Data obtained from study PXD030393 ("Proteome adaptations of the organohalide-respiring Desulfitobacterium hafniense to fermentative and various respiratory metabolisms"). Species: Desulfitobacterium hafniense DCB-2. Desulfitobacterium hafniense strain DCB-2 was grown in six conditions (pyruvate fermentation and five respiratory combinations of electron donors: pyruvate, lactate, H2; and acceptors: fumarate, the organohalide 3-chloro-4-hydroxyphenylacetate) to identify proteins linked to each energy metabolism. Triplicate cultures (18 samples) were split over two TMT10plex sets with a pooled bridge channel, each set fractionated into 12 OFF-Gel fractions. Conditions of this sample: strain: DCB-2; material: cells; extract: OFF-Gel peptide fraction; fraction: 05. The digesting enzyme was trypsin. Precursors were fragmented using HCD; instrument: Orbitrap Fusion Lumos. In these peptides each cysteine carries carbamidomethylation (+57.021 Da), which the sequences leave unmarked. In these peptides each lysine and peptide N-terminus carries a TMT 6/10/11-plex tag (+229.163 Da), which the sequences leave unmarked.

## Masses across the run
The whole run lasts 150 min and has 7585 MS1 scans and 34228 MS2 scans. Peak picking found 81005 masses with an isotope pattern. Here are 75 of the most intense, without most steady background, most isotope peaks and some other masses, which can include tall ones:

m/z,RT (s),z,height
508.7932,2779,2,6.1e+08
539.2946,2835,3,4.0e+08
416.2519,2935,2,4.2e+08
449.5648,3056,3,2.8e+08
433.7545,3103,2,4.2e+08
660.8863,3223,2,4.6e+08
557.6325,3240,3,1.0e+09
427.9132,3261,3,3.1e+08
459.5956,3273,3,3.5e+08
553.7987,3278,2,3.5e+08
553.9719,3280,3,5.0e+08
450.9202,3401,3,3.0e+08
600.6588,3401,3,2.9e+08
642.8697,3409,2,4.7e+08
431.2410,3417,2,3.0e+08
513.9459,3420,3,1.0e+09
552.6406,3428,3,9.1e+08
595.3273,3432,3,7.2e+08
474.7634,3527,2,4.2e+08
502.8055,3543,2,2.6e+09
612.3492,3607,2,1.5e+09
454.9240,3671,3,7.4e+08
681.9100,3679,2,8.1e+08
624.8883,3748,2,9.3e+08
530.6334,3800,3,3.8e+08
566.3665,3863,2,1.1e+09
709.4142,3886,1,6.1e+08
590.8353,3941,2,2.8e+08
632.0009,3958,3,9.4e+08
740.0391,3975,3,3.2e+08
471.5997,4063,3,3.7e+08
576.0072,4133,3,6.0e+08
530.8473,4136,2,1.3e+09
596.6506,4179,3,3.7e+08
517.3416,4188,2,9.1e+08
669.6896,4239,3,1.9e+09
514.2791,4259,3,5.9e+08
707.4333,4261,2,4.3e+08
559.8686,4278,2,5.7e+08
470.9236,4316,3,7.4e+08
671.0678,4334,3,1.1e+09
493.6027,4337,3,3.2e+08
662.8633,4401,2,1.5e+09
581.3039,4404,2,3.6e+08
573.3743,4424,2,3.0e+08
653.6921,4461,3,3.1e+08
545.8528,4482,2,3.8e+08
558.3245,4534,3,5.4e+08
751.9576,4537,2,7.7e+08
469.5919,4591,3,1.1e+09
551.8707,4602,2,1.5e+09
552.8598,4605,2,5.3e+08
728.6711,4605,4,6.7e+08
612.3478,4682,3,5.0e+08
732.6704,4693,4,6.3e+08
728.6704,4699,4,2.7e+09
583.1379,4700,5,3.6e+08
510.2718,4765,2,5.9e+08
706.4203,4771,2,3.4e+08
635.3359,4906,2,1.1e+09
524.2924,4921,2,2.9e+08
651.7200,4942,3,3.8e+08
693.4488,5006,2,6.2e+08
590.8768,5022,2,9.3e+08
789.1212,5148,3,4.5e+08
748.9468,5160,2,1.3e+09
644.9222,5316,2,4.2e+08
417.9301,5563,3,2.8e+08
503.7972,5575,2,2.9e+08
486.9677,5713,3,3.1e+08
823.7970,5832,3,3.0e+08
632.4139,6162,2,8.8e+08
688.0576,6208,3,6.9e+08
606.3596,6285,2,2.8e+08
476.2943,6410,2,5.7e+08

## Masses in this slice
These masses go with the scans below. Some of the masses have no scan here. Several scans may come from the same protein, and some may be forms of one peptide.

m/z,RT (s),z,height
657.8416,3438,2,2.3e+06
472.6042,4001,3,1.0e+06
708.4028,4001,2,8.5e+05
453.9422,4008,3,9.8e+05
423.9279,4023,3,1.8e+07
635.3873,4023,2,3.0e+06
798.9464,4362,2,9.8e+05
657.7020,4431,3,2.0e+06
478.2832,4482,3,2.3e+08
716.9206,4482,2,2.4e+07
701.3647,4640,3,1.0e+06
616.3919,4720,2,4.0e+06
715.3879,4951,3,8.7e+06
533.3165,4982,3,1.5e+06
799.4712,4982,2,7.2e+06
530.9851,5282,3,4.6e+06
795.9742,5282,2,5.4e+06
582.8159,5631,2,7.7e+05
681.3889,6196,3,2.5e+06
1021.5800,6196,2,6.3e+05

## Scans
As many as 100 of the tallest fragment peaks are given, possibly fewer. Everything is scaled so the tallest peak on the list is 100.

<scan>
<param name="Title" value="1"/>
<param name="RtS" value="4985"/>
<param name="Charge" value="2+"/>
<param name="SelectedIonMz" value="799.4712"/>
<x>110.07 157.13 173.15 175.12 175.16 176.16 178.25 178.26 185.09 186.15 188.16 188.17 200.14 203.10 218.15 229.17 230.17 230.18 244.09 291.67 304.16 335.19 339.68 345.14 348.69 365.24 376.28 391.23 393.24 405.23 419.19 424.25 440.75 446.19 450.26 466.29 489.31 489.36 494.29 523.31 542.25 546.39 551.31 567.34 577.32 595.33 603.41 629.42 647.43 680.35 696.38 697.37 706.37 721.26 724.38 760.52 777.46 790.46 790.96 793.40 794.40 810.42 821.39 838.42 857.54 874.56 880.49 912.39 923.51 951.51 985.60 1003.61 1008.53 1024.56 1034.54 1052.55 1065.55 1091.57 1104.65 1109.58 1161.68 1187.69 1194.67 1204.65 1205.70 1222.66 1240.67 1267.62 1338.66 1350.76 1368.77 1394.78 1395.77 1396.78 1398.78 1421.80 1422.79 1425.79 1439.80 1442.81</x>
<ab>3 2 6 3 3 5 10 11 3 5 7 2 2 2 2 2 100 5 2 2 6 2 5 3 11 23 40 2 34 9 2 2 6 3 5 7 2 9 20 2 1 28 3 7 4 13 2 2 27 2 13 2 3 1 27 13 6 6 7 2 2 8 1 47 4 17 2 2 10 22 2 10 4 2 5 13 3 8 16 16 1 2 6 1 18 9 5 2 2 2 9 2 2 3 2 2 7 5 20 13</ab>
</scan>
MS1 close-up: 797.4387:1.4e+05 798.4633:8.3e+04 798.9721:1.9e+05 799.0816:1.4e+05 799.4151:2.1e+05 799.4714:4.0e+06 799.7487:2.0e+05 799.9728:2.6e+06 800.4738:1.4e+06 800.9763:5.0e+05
Assignments: 230.17: intact tag, 838.42: b5+, 376.28: y1+, 393.24: b1+, 546.39: y3+, 647.43: y4+, 724.38: b4+, 365.24: a1+, 951.51: b6+, 494.29: b2+, 1205.70: y9+, 874.56: y6+, 1109.58: b8+, 1104.65: y8+, 595.33: b3+, 1052.55: b7+, 760.52: y5+, 696.38: a4+, 923.51: a6+, 1003.61: y7+, 489.36: y2+, 1222.66: b9+, 1091.57: b8-H2O+, 810.42: a5+, 466.29: a2+, 790.96: parent-NH3++, 567.34: a3+, 1194.67: a9+, 790.46: parent-H2O++, 1034.54: b7-H2O+, 577.32: b3-H2O+, 857.54: y6-NH3+, 345.14: internal TEN, 185.09: internal TT-H2O, 446.19: internal TTEN, 706.37: b4-H2O+, 1024.56: a7+, 629.42: y4-H2O+, 985.60: y7-H2O+, 244.09: internal EN, 1187.69: y9-H2O+, 203.10: internal TT, 821.39: b5-NH3+, 1204.65: b9-H2O+
Candidate: YTTENLTGLK - firm, 99%
From: Asp23/Gls24 family envelope stress response protein (Dhaf_3838, B8FS66)

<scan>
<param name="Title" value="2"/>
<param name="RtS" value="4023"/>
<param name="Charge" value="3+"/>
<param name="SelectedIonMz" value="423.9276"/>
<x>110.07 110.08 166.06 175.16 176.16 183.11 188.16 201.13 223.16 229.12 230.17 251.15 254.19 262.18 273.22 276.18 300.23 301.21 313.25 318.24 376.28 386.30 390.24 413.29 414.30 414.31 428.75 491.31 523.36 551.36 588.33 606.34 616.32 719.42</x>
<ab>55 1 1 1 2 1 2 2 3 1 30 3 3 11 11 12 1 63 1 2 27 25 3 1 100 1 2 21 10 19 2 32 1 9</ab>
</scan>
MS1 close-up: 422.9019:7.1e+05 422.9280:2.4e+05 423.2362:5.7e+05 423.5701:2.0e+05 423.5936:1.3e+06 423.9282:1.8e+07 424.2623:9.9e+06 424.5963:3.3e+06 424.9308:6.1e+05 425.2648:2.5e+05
Assignments: 414.30: b2+, 301.21: b1+, 110.07: imm. H, 606.34: y3+, 230.17: intact tag, 376.28: y1+, 386.30: a2+, 491.31: y2+, 551.36: b3+, 276.18: b3++, 273.22: a1+, 523.36: a3+, 719.42: y4+, 223.16: internal IH-CO, 390.24: b5++, 251.15: internal IH, 588.33: y3-H2O+, 428.75: y5++, 201.13: internal LD-CO, 229.12: internal LD
Candidate: AIHLDDK - firm, 99%
From: Peptidoglycan-binding LysM (Dhaf_2273, B8FSU3)

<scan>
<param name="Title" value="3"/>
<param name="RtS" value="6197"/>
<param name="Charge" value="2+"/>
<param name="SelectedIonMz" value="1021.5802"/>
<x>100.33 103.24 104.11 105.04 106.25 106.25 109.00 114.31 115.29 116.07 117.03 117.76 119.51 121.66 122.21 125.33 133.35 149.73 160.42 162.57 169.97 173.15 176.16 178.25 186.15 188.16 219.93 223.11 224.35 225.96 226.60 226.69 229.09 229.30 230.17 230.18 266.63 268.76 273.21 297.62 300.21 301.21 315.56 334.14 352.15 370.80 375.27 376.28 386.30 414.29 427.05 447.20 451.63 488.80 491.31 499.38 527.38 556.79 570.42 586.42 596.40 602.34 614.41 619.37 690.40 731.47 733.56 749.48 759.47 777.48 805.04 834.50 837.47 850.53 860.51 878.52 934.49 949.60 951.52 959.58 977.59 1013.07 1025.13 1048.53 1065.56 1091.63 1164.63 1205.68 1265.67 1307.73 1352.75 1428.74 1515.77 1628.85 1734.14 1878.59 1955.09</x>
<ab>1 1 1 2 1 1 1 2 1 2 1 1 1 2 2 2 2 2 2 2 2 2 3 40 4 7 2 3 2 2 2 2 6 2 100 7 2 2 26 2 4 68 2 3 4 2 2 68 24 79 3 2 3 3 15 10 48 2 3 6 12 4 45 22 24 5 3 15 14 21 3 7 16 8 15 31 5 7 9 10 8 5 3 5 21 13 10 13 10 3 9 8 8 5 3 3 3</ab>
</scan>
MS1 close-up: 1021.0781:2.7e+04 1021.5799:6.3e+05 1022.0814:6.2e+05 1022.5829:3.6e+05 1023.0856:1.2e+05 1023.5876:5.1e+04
Assignments: 230.17: intact tag, 414.29: b2+, 301.21: b1+, 376.28: y1+, 527.38: b3+, 614.41: b4+, 878.52: b6+, 273.21: a1+, 690.40: y4+, 386.30: a2+, 619.37: y3+, 1065.56: y7+, 777.48: b5+, 837.47: y5+, 860.51: b6-H2O+, 491.31: y2+, 749.48: a5+, 759.47: b5-H2O+, 1091.63: b8+, 1205.68: b9+, 596.40: b4-H2O+, 1164.63: y8+, 959.58: b7-H2O+, 499.38: a3+, 1265.67: y9+, 951.52: y6+, 1352.75: b10+, 1515.77: y11+, 977.59: b7+, 1428.74: y10+, 850.53: a6+, 949.60: a7+, 229.09: internal NN, 586.42: a4+, 1048.53: y7-NH3+, 1013.07: parent-NH3++, 1628.85: y12+, 934.49: y6-NH3+, 602.34: y3-NH3+, 352.15: internal SYT, 334.14: internal SYT-H2O, 447.20: internal NNFA
Candidate: ALLSYTVNNFAQDK - firm, 99%
From: Peptidoglycan-binding LysM (Dhaf_2273, B8FSU3)

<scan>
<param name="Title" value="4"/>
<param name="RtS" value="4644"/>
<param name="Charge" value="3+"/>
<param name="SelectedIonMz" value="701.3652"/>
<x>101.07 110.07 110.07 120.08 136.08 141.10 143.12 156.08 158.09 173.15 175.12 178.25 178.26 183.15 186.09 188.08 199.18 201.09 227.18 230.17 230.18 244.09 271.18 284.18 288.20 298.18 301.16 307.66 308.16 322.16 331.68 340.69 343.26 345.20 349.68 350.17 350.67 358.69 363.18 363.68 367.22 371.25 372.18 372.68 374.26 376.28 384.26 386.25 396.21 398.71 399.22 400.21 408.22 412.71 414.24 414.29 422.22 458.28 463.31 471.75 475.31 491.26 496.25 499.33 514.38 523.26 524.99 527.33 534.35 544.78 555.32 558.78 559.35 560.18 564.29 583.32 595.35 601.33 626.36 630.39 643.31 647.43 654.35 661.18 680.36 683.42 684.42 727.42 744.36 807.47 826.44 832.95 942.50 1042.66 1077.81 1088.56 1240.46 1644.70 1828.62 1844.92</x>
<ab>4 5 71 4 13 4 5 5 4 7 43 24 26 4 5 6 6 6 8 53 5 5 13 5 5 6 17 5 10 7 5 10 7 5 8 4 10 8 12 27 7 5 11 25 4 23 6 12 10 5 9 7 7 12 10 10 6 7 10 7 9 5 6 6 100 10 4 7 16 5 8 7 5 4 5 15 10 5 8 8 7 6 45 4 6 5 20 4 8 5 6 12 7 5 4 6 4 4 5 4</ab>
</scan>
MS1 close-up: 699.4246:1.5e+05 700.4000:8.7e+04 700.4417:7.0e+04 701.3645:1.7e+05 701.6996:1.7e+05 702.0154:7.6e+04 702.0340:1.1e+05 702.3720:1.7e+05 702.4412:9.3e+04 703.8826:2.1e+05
Assignments: 110.07: imm. H, 230.17: intact tag, 175.12: y1+, 136.08: imm. Y, 595.35: b3+, 399.22: b5-H2O++, 458.28: b2+, 408.22: b5++, 496.25: y10++, 1088.56: y11+, 298.18: b3++, 564.29: y5+, 544.78: y11++, 345.20: b1+, 158.09: y1-NH3+, 101.07: imm. Q, 120.08: imm. F
Candidate: DLHYGQAPAGAEVFNAGR - good, 90%
From: ABC3 transporter permease C-terminal domain-containing protein (Dhaf_1694, B8FPS6)

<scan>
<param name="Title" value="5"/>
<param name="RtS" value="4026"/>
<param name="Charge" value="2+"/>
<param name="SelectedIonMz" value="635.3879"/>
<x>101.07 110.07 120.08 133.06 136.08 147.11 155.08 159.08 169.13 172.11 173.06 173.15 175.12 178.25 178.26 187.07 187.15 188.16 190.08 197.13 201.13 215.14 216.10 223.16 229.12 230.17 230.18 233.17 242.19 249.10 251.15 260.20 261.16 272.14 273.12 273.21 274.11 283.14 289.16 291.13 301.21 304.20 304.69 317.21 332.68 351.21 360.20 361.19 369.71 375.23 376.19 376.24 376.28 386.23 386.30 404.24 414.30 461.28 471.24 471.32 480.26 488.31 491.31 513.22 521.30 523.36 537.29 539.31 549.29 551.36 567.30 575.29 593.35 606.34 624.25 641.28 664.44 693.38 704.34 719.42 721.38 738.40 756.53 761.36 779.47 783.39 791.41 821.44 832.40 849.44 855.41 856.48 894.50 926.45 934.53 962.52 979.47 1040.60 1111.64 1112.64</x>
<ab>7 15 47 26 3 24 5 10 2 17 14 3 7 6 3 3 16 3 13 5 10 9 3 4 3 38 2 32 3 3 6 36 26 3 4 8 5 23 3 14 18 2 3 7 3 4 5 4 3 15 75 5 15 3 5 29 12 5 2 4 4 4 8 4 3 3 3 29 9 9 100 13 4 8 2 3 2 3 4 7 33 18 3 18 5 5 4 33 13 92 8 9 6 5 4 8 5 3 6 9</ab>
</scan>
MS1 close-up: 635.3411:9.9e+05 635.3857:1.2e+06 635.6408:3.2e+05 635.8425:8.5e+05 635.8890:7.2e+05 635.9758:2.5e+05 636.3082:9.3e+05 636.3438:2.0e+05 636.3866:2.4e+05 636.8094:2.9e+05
The same neutral mass as scan 2, in a different charge state and at about the same time. Recurring here: that scan's b1+, b2+, b3+, y1+, y2+, y3+ and y4+.
Assignments: 230.17: intact tag, 301.21: b1+, 376.28: y1+, 110.07: imm. H, 414.30: b2+, 856.48: y5+, 551.36: b3+, 606.34: y3+, 273.21: a1+, 491.31: y2+, 719.42: y4+, 894.50: b6+, 779.47: b5+, 386.30: a2+, 351.21: y4-H2O++, 523.36: a3+, 664.44: b4+
Candidate: AIHLDDK - fair, 75%
From: Peptidoglycan-binding LysM (Dhaf_2273, B8FSU3), if the peptide is right

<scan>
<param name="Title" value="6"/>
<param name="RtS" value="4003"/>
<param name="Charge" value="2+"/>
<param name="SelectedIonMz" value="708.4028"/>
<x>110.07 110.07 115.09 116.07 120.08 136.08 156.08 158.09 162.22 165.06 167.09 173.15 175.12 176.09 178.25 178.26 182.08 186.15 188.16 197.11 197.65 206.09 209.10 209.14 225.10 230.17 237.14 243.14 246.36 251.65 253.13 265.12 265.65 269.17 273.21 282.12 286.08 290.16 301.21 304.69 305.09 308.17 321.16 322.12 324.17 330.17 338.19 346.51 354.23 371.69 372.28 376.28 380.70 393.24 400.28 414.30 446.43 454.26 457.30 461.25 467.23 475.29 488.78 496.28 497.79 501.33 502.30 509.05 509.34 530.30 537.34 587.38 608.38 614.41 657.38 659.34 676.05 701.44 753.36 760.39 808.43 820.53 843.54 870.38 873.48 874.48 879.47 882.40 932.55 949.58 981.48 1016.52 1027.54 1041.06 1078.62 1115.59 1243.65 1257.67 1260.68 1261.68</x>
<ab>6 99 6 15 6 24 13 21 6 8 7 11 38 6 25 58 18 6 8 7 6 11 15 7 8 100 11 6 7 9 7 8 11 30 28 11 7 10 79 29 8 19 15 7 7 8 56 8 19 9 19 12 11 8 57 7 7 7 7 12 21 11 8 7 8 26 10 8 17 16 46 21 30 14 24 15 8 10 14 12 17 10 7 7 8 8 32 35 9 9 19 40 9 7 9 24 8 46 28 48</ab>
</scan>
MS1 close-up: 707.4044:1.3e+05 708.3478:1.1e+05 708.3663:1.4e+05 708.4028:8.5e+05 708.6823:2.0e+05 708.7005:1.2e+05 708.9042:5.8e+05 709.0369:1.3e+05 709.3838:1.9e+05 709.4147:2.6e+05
Assignments: 230.17: intact tag, 110.07: imm. H, 301.21: b1+, 400.28: b2+, 338.19: y2+, 537.34: b3+, 1016.52: y8+, 175.12: y1+, 879.47: y7+, 608.38: b4+, 273.21: a1+, 136.08: imm. Y, 1115.59: y9+, 158.09: y1-NH3+, 467.23: y3+, 372.28: a2+, 354.23: b5++, 308.17: internal VHA, 808.43: y6+, 509.34: a3+, 209.10: internal HA, 321.16: y2-NH3+, 237.14: internal VH, 475.29: b7++, 820.53: b6+, 1078.62: b8+, 949.58: b7+, 209.14: internal VH-CO, 243.14: internal IE
Candidate: AVHAVIEEYR - firm, 99%
From: ABC3 transporter permease C-terminal domain-containing protein (Dhaf_1694, B8FPS6)

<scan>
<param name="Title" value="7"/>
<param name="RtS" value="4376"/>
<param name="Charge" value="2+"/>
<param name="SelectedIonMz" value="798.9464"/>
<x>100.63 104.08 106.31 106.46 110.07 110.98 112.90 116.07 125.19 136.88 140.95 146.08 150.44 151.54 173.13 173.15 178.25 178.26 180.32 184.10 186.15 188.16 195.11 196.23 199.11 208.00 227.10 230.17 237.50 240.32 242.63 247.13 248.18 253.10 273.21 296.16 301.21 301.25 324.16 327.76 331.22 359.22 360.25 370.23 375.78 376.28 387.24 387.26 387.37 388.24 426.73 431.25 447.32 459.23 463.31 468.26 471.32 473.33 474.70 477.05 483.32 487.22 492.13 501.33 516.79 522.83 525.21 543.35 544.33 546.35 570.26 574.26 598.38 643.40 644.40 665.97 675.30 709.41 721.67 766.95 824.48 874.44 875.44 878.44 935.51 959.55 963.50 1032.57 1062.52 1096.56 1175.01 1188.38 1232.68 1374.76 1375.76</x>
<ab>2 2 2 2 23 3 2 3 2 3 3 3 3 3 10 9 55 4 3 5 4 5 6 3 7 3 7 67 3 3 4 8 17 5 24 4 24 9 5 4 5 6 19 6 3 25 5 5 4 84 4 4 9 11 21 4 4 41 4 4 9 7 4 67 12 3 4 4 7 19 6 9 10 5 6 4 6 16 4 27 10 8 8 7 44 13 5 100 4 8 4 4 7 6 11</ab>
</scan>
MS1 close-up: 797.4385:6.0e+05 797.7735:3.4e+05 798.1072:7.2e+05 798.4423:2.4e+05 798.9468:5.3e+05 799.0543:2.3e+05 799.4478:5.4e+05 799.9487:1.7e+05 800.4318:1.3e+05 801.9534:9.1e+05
Assignments: 1032.57: y7-CH4SO+, 388.24: b2+, 501.33: b3+, 230.17: intact tag, 935.51: y6-CH4SO+, 473.33: a3+, 766.95: parent-CH4SO++, 376.28: y1+, 273.21: a1+, 301.21: b1+, 463.31: y2+, 546.35: y3-CH4SO+, 360.25: a2+, 709.41: y4-CH4SO+, 824.48: b6+, 598.38: b4+, 483.32: b3-H2O+, 1096.56: y7+, 487.22: internal PPEY, 1232.68: y9-CH4SO+, 370.23: b2-H2O+, 324.16: internal PPE
Candidate: ASLPPEYM(+15.99)SK - firm, 99%
From: Peptidoglycan-binding LysM (Dhaf_2273, B8FSU3)

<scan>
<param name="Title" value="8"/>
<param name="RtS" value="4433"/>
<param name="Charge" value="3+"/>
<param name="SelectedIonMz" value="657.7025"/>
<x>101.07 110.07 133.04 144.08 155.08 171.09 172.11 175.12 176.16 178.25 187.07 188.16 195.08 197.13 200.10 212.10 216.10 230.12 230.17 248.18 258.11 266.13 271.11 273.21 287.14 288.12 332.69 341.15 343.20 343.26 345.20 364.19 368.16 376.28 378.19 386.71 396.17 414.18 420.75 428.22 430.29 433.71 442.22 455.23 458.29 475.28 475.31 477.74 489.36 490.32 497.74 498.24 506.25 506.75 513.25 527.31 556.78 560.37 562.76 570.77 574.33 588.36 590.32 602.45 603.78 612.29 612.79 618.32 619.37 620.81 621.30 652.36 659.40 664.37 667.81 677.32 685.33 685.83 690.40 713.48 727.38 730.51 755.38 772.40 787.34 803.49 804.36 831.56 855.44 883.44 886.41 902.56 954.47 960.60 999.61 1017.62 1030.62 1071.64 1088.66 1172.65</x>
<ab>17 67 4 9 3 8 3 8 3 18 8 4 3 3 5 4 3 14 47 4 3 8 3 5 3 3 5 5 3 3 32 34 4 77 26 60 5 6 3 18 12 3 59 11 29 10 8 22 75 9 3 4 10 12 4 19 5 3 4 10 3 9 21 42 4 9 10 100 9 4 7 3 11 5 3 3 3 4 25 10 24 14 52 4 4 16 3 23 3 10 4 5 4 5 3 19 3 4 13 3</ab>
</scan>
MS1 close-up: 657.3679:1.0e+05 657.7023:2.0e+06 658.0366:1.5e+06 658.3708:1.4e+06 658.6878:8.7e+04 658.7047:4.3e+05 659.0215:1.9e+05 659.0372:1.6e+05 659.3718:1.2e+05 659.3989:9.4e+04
Assignments: 618.32: b3+, 376.28: y1+, 489.36: y2+, 110.07: imm. H, 442.22: b5++, 755.38: b4+, 230.17: intact tag, 602.45: y3+, 345.20: b1+, 458.29: b2+, 378.19: b4++, 727.38: a4+, 831.56: y5+, 477.74: b6++, 590.32: a3+, 1017.62: y7+, 101.07: imm. Q, 730.51: y4+, 230.12: internal TQ, 1088.66: y8+, 506.75: b7++ isotope, 430.29: a2+, 506.25: b7++, 570.77: b8++, 713.48: y4-NH3+, 612.79: b9-H2O++ isotope, 883.44: b5+, 612.29: b9-H2O++, 266.13: internal HQ, 187.07: internal GE, 621.30: b9++, 200.10: internal QA, 960.60: y6+, 1071.64: y8-NH3+, 954.47: b6+, 212.10: internal TQ-H2O, 685.83: b10++ isotope, 133.04: imm. C(cam), 855.44: a5+, 288.12: internal GET, 258.11: internal AGE, 999.61: y7-H2O+, 343.20: internal TQL, 172.11: internal QA-CO, 433.71: b5-NH3++, 685.33: b10++, 497.74: b7-NH3++
Candidate: DICHQAGETQLLK - firm, 99%
From: AMP-dependent synthetase and ligase (Dhaf_3455, B8FQ12)

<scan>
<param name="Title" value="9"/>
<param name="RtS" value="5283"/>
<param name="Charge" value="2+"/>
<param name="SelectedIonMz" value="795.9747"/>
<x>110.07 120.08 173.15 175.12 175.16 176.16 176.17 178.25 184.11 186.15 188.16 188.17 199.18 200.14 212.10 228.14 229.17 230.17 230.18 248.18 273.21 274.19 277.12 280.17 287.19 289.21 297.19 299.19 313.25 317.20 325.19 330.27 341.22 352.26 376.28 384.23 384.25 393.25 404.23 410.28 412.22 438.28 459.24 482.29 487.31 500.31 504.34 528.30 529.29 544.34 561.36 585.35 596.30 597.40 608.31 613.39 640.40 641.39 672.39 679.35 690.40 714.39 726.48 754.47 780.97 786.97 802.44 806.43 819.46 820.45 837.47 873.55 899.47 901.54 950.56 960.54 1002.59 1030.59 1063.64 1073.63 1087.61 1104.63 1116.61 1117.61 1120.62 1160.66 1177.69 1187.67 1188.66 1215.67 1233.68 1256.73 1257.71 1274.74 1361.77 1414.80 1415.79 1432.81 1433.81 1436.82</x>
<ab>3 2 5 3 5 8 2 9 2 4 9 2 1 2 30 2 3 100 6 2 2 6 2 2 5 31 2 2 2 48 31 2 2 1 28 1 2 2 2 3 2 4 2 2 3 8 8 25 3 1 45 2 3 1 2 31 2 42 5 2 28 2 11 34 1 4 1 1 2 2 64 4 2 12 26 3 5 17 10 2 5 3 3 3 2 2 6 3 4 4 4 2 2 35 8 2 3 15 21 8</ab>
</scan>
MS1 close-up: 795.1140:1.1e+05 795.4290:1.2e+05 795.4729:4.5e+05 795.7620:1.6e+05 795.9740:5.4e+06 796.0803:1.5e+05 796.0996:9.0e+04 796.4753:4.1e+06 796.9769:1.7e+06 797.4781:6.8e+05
Assignments: 230.17: intact tag, 837.47: y5+, 317.20: b1+, 561.36: y3+, 641.39: b4+, 1274.74: y9+, 754.47: b5+, 613.39: a4+, 289.21: a1+, 325.19: internal PNL, 212.10: internal PN, 376.28: y1+, 690.40: y4+, 950.56: y6+, 528.30: b3+, 1030.59: b7+, 901.54: b6+, 726.48: a5+, 1063.64: y7+, 500.31: a3+, 504.34: y2+, 1177.69: y8+, 1002.59: a7+, 672.39: y4-H2O+, 1087.61: b8+, 873.55: a6+, 786.97: parent-H2O++, 438.28: internal PNLI, 1215.67: b9+, 487.31: y2-NH3+, 1187.67: a9+, 200.14: internal NL-CO, 120.08: imm. F, 277.12: internal FE, 1256.73: y9-H2O+, 1257.71: y9-NH3+, 228.14: internal NL, 184.11: internal PN-CO, 341.22: internal NLI, 820.45: y5-NH3+, 714.39: internal PNLIFE, 1160.66: y8-NH3+, 585.35: internal PNLIF, 819.46: y5-H2O+, 544.34: y3-NH3+
Candidate: SPNLIFEGQK - firm, 99%
From: Peptidoglycan-binding LysM (Dhaf_2273, B8FSU3)

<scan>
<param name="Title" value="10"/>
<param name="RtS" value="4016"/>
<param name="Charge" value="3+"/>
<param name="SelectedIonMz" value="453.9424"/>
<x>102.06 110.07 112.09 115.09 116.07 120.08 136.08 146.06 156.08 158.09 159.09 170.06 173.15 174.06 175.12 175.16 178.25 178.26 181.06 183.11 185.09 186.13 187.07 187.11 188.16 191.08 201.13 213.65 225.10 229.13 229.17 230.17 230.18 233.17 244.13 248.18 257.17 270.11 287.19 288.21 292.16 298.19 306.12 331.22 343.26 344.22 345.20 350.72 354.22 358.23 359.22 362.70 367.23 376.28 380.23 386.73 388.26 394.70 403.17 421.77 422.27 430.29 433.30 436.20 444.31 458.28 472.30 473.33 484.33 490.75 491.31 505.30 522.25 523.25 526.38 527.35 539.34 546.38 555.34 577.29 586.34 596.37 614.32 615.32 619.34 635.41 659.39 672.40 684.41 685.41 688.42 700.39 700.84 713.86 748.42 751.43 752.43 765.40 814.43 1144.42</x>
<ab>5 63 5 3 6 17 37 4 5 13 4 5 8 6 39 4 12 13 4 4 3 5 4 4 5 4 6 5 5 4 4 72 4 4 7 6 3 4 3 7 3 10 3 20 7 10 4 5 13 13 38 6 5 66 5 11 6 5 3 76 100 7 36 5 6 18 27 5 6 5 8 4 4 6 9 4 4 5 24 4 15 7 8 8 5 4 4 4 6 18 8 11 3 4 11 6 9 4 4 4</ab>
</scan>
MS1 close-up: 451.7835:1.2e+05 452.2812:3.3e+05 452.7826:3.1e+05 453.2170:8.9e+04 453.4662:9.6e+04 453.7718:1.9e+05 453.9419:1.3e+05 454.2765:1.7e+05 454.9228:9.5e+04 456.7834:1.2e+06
Assignments: 230.17: intact tag, 376.28: y1+, 359.22: b1+, 433.30: y2+, 472.30: b2+, 331.22: a1+, 586.34: b3+, 700.39: b4+, 444.31: a2+, 102.06: imm. E, 546.38: y3+, 814.43: b5+, 672.40: a4+
Candidate: EINNNLGK - firm, 99%
From: Asp23/Gls24 family envelope stress response protein (Dhaf_3838, B8FS66)

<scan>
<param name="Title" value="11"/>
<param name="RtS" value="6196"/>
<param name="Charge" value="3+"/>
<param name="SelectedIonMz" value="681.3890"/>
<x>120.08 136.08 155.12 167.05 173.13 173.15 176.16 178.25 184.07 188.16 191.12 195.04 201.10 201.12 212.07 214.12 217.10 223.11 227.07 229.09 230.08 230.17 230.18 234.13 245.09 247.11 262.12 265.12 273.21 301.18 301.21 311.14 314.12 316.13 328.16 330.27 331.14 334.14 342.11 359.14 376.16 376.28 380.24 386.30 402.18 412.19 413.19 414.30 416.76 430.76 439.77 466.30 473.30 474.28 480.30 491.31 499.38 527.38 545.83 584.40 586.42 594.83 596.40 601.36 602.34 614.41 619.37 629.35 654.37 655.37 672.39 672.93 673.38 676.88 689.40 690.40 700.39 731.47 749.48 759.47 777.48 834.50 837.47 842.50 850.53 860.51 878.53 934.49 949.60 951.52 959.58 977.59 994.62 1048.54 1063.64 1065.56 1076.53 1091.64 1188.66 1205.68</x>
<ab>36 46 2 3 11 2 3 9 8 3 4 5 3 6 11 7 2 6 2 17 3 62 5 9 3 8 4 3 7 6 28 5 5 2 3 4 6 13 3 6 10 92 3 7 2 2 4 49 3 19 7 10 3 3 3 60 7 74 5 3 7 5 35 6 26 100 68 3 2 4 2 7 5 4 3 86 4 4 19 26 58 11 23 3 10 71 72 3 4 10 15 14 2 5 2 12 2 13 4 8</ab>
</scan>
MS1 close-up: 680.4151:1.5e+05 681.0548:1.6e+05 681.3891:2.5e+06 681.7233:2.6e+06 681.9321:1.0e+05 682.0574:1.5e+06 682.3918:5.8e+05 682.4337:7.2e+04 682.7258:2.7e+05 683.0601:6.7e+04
The same neutral mass as scan 3, in a different charge state and at about the same time. Recurring here: that scan's b9+, y1+, y2+, y3+, y4+, y5+, y6+ and y7+.
Assignments: 614.41: b4+, 376.28: y1+, 690.40: y4+, 527.38: b3+, 878.53: b6+, 860.51: b6-H2O+, 619.37: y3+, 230.17: intact tag, 491.31: y2+, 777.48: b5+, 414.30: b2+, 136.08: imm. Y, 120.08: imm. F, 596.40: b4-H2O+, 301.21: b1+, 759.47: b5-H2O+, 602.34: y3-NH3+, 837.47: y5+, 749.48: a5+, 229.09: internal NN, 959.58: b7-H2O+, 977.59: b7+, 1091.64: b8+, 1065.56: y7+, 173.13: internal LS-CO, 850.53: a6+, 951.52: y6+, 376.16: internal NNF, 234.13: internal NF-CO, 247.11: internal YT-H2O, 1205.68: b9+, 273.21: a1+, 214.12: internal VN, 499.38: a3+, 386.30: a2+, 586.42: a4+, 201.12: internal LS, 601.36: y3-H2O+, 301.18: y3-H2O++, 1048.54: y7-NH3+, 673.38: y4-NH3+, 262.12: internal NF, 949.60: a7+, 1188.66: b9-NH3+, 265.12: internal YT, 328.16: internal VNN, 473.30: y2-H2O+, 201.10: internal NN-CO, 934.49: y6-NH3+, 474.28: y2-NH3+, 1063.64: a8+, 672.39: y4-H2O+
Candidate: ALLSYTVNNFAQDK - firm, 99%
From: Peptidoglycan-binding LysM (Dhaf_2273, B8FSU3)

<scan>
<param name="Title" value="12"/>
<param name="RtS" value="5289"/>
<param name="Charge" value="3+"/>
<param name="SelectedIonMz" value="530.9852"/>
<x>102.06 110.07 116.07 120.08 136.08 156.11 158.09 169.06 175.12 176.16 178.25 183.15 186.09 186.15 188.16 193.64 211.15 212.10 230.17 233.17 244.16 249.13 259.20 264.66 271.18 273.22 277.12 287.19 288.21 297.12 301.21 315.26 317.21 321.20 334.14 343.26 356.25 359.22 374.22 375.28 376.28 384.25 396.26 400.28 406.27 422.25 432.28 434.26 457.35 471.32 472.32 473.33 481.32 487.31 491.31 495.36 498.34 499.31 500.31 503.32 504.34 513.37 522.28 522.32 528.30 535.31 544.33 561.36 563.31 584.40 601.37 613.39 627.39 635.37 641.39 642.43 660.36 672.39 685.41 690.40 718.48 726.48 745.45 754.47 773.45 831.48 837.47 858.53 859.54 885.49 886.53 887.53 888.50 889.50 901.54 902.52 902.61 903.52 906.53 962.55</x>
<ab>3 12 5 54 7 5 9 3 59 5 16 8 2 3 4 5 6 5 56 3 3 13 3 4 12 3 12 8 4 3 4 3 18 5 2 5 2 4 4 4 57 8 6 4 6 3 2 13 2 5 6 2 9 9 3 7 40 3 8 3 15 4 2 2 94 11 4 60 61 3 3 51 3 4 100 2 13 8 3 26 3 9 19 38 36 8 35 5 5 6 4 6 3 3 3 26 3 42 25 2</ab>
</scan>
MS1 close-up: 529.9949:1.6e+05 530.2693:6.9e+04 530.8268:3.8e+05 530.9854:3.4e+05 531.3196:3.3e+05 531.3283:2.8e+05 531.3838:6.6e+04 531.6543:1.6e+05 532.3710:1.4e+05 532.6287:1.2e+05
The same neutral mass as scan 9, in a different charge state and at about the same time. Shared peaks include scan 9's b4+, b5+, b6+, y1+, y2+, y3+, y4+ and y5+.
Assignments: 641.39: b4+, 528.30: b3+, 561.36: y3+, 376.28: y1+, 230.17: intact tag, 120.08: imm. F, 613.39: a4+, 754.47: b5+, 837.47: y5+, 690.40: y4+, 317.21: b1+, 504.34: y2+, 726.48: a5+, 487.31: y2-NH3+, 500.31: a3+, 672.39: y4-H2O+, 544.33: y3-NH3+, 901.54: b6+, 244.16: y2-NH3++, 102.06: imm. E, 334.14: internal FEG
Candidate: SPNLIFEGQK - firm, 99%
From: Peptidoglycan-binding LysM (Dhaf_2273, B8FSU3)

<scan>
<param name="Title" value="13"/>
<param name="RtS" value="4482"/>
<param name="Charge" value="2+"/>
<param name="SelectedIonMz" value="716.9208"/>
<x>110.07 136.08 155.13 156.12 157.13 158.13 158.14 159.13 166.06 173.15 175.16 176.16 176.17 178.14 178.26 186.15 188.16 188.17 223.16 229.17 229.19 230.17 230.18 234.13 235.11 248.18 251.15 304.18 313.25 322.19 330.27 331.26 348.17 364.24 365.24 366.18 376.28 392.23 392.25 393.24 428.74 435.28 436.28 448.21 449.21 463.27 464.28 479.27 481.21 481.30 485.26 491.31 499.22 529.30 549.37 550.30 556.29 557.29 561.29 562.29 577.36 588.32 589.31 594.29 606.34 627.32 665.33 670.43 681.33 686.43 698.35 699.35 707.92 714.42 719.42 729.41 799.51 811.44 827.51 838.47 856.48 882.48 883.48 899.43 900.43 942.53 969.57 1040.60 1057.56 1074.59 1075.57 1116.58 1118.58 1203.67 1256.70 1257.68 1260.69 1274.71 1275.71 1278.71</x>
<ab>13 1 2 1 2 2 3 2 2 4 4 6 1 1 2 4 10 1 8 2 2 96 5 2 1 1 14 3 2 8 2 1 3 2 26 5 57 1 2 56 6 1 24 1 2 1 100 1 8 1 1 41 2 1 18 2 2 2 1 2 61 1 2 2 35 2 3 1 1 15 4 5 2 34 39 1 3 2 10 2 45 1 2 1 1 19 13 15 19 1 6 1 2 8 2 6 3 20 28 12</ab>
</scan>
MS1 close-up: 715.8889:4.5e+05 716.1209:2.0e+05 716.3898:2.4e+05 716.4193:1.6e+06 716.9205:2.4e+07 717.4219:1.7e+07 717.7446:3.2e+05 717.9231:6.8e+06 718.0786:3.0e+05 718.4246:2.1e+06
Relative to scan 2, this peptide measures about 163.07 Da heavier. The peaks in common include that scan's y1+, y2+, y3+, y4+ and y5++. Shifted by that mass: that scan's b1+ to 464.28 (b2+ here), b2+ to 577.36 (b3+ here), b3+ to 714.42 (b4+ here).
Assignments: 464.28: b2+, 230.17: intact tag, 577.36: b3+, 376.28: y1+, 393.24: b1+, 856.48: y5+, 491.31: y2+, 719.42: y4+, 606.34: y3+, 714.42: b4+, 365.24: a1+, 436.28: a2+, 942.53: b6+, 1057.56: b7+, 549.37: a3+, 686.43: a4+, 1040.60: y7+, 251.15: internal IH, 110.07: imm. H, 969.57: y6+, 827.51: b5+, 481.21: internal HLDD, 322.19: internal AIH, 223.16: internal IH-CO, 428.74: y5++, 366.18: internal HLD, 799.51: a5+, 364.24: internal IHL, 838.47: y5-H2O+, 707.92: parent-H2O++, 589.31: y3-NH3+, 435.28: internal AIHL, 136.08: imm. Y, 479.27: internal IHLD, 588.32: y3-H2O+
Candidate: YAIHLDDK - firm, 99%
From: Peptidoglycan-binding LysM (Dhaf_2273, B8FSU3)

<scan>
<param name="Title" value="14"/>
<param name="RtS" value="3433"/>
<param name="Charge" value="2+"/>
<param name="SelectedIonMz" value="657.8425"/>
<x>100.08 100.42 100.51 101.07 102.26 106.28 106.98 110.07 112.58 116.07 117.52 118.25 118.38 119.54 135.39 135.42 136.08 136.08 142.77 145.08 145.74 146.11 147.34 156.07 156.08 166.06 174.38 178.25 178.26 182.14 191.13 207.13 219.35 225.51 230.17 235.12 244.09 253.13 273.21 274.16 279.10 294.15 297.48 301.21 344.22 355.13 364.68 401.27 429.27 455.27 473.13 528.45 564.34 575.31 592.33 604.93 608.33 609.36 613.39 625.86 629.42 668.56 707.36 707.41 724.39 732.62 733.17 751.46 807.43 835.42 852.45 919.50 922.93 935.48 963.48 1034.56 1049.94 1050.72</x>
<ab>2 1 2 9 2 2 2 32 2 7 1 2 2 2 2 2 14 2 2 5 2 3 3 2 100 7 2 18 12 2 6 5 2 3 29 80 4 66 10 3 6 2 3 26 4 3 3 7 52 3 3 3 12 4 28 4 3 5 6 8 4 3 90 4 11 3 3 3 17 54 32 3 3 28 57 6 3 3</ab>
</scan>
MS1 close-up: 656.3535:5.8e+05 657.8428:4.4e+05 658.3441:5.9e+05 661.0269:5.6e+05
Assignments: 156.08: y1+, 707.36: b4+, 235.12: y2-H2O+, 253.13: y2+, 963.48: b6+, 835.42: b5+, 429.27: b2+, 110.07: imm. H, 230.17: intact tag, 935.48: a6+, 592.33: b3+, 301.21: b1+, 807.43: a5+, 136.08: imm. Y, 564.34: a3+, 273.21: a1+, 101.07: imm. Q, 401.27: a2+, 279.10: internal YD, 244.09: internal DQ, 575.31: b3-NH3+
Candidate: AQYDQQVPH - firm, 99%
From: AMP-dependent synthetase and ligase (Dhaf_3455, B8FQ12)

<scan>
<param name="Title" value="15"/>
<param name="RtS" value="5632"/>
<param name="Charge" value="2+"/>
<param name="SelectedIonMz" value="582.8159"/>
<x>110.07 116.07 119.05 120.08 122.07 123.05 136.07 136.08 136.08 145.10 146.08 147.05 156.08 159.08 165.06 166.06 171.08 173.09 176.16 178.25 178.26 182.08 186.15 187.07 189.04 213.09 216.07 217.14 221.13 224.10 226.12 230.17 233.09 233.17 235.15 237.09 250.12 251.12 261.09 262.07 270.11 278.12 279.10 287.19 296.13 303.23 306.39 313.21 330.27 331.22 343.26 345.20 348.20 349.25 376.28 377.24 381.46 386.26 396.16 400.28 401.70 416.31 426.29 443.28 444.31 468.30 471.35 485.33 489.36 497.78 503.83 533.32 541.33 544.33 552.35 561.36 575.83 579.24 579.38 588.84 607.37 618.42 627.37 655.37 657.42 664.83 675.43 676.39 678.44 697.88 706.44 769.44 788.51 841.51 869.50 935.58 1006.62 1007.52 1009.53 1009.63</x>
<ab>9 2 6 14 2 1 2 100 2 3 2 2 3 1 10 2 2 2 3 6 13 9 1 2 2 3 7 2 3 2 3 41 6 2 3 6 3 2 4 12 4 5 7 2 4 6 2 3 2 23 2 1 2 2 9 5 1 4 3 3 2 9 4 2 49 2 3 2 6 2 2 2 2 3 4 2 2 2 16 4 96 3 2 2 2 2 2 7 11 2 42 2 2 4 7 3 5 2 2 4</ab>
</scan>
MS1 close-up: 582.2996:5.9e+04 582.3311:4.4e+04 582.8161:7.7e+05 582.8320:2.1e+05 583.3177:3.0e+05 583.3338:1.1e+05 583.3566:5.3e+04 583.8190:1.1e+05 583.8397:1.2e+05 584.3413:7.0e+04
Assignments: 136.08: imm. Y, 607.37: b3+, 444.31: b2+, 706.44: b4+, 230.17: intact tag, 331.22: b1+, 579.38: a3+, 678.44: a4+, 416.31: a2+, 182.08: y1+, 279.10: y2-NH3+, 869.50: b5+, 303.23: a1+, 278.12: y2-H2O+, 426.29: b2-H2O+, 296.13: y2+, 841.51: a5+
Candidate: TIYVYNY - firm, 98%
From: Putative amidase domain-containing protein (Dhaf_2504, B8FUB8)

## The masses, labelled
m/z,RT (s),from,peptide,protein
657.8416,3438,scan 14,AQYDQQVPH,AMP-dependent synthetase and ligase (B8FQ12)
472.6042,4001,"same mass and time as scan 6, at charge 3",AVHAVIEEYR,ABC3 transporter permease C-terminal domain-containing protein (B8FPS6)
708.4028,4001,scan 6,AVHAVIEEYR,ABC3 transporter permease C-terminal domain-containing protein (B8FPS6)
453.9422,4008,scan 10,EINNNLGK,Asp23/Gls24 family envelope stress response protein (B8FS66)
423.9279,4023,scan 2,AIHLDDK,Peptidoglycan-binding LysM (B8FSU3)
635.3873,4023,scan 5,AIHLDDK (uncertain),"Peptidoglycan-binding LysM (B8FSU3), if the peptide is right"
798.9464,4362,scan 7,ASLPPEYM(+15.99)SK,Peptidoglycan-binding LysM (B8FSU3)
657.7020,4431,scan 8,DICHQAGETQLLK,AMP-dependent synthetase and ligase (B8FQ12)
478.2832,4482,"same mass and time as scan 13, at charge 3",YAIHLDDK,Peptidoglycan-binding LysM (B8FSU3)
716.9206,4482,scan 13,YAIHLDDK,Peptidoglycan-binding LysM (B8FSU3)
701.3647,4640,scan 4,DLHYGQAPAGAEVFNAGR,ABC3 transporter permease C-terminal domain-containing protein (B8FPS6)
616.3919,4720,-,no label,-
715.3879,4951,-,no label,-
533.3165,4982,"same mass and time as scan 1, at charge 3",YTTENLTGLK,Asp23/Gls24 family envelope stress response protein (B8FS66)
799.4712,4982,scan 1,YTTENLTGLK,Asp23/Gls24 family envelope stress response protein (B8FS66)
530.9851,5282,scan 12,SPNLIFEGQK,Peptidoglycan-binding LysM (B8FSU3)
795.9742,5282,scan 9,SPNLIFEGQK,Peptidoglycan-binding LysM (B8FSU3)
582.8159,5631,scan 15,TIYVYNY,Putative amidase domain-containing protein (B8FUB8)
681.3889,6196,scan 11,ALLSYTVNNFAQDK,Peptidoglycan-binding LysM (B8FSU3)
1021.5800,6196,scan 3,ALLSYTVNNFAQDK,Peptidoglycan-binding LysM (B8FSU3)

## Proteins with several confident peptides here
- Scans 1 and 10: 2 peptides of Asp23/Gls24 family envelope stress response protein (Dhaf_3838, B8FS66). These scans cover residues 4-11 and 94-103 of its 118 residues.
- Scans 2, 3, 7, 9, 11, 12 and 13: 5 peptides of Peptidoglycan-binding LysM (Dhaf_2273, B8FSU3). These scans cover residues 137-146, 210-217, 221-234 and 532-541 of its 546 residues. Scan 5 may belong here too.
- Scans 4 and 6: 2 peptides of ABC3 transporter permease C-terminal domain-containing protein (Dhaf_1694, B8FPS6). These scans cover residues 75-84 and 461-478 of its 749 residues.
- Scans 8 and 14: 2 peptides of AMP-dependent synthetase and ligase (Dhaf_3455, B8FQ12). These scans cover residues 14-22 and 145-157 of its 583 residues.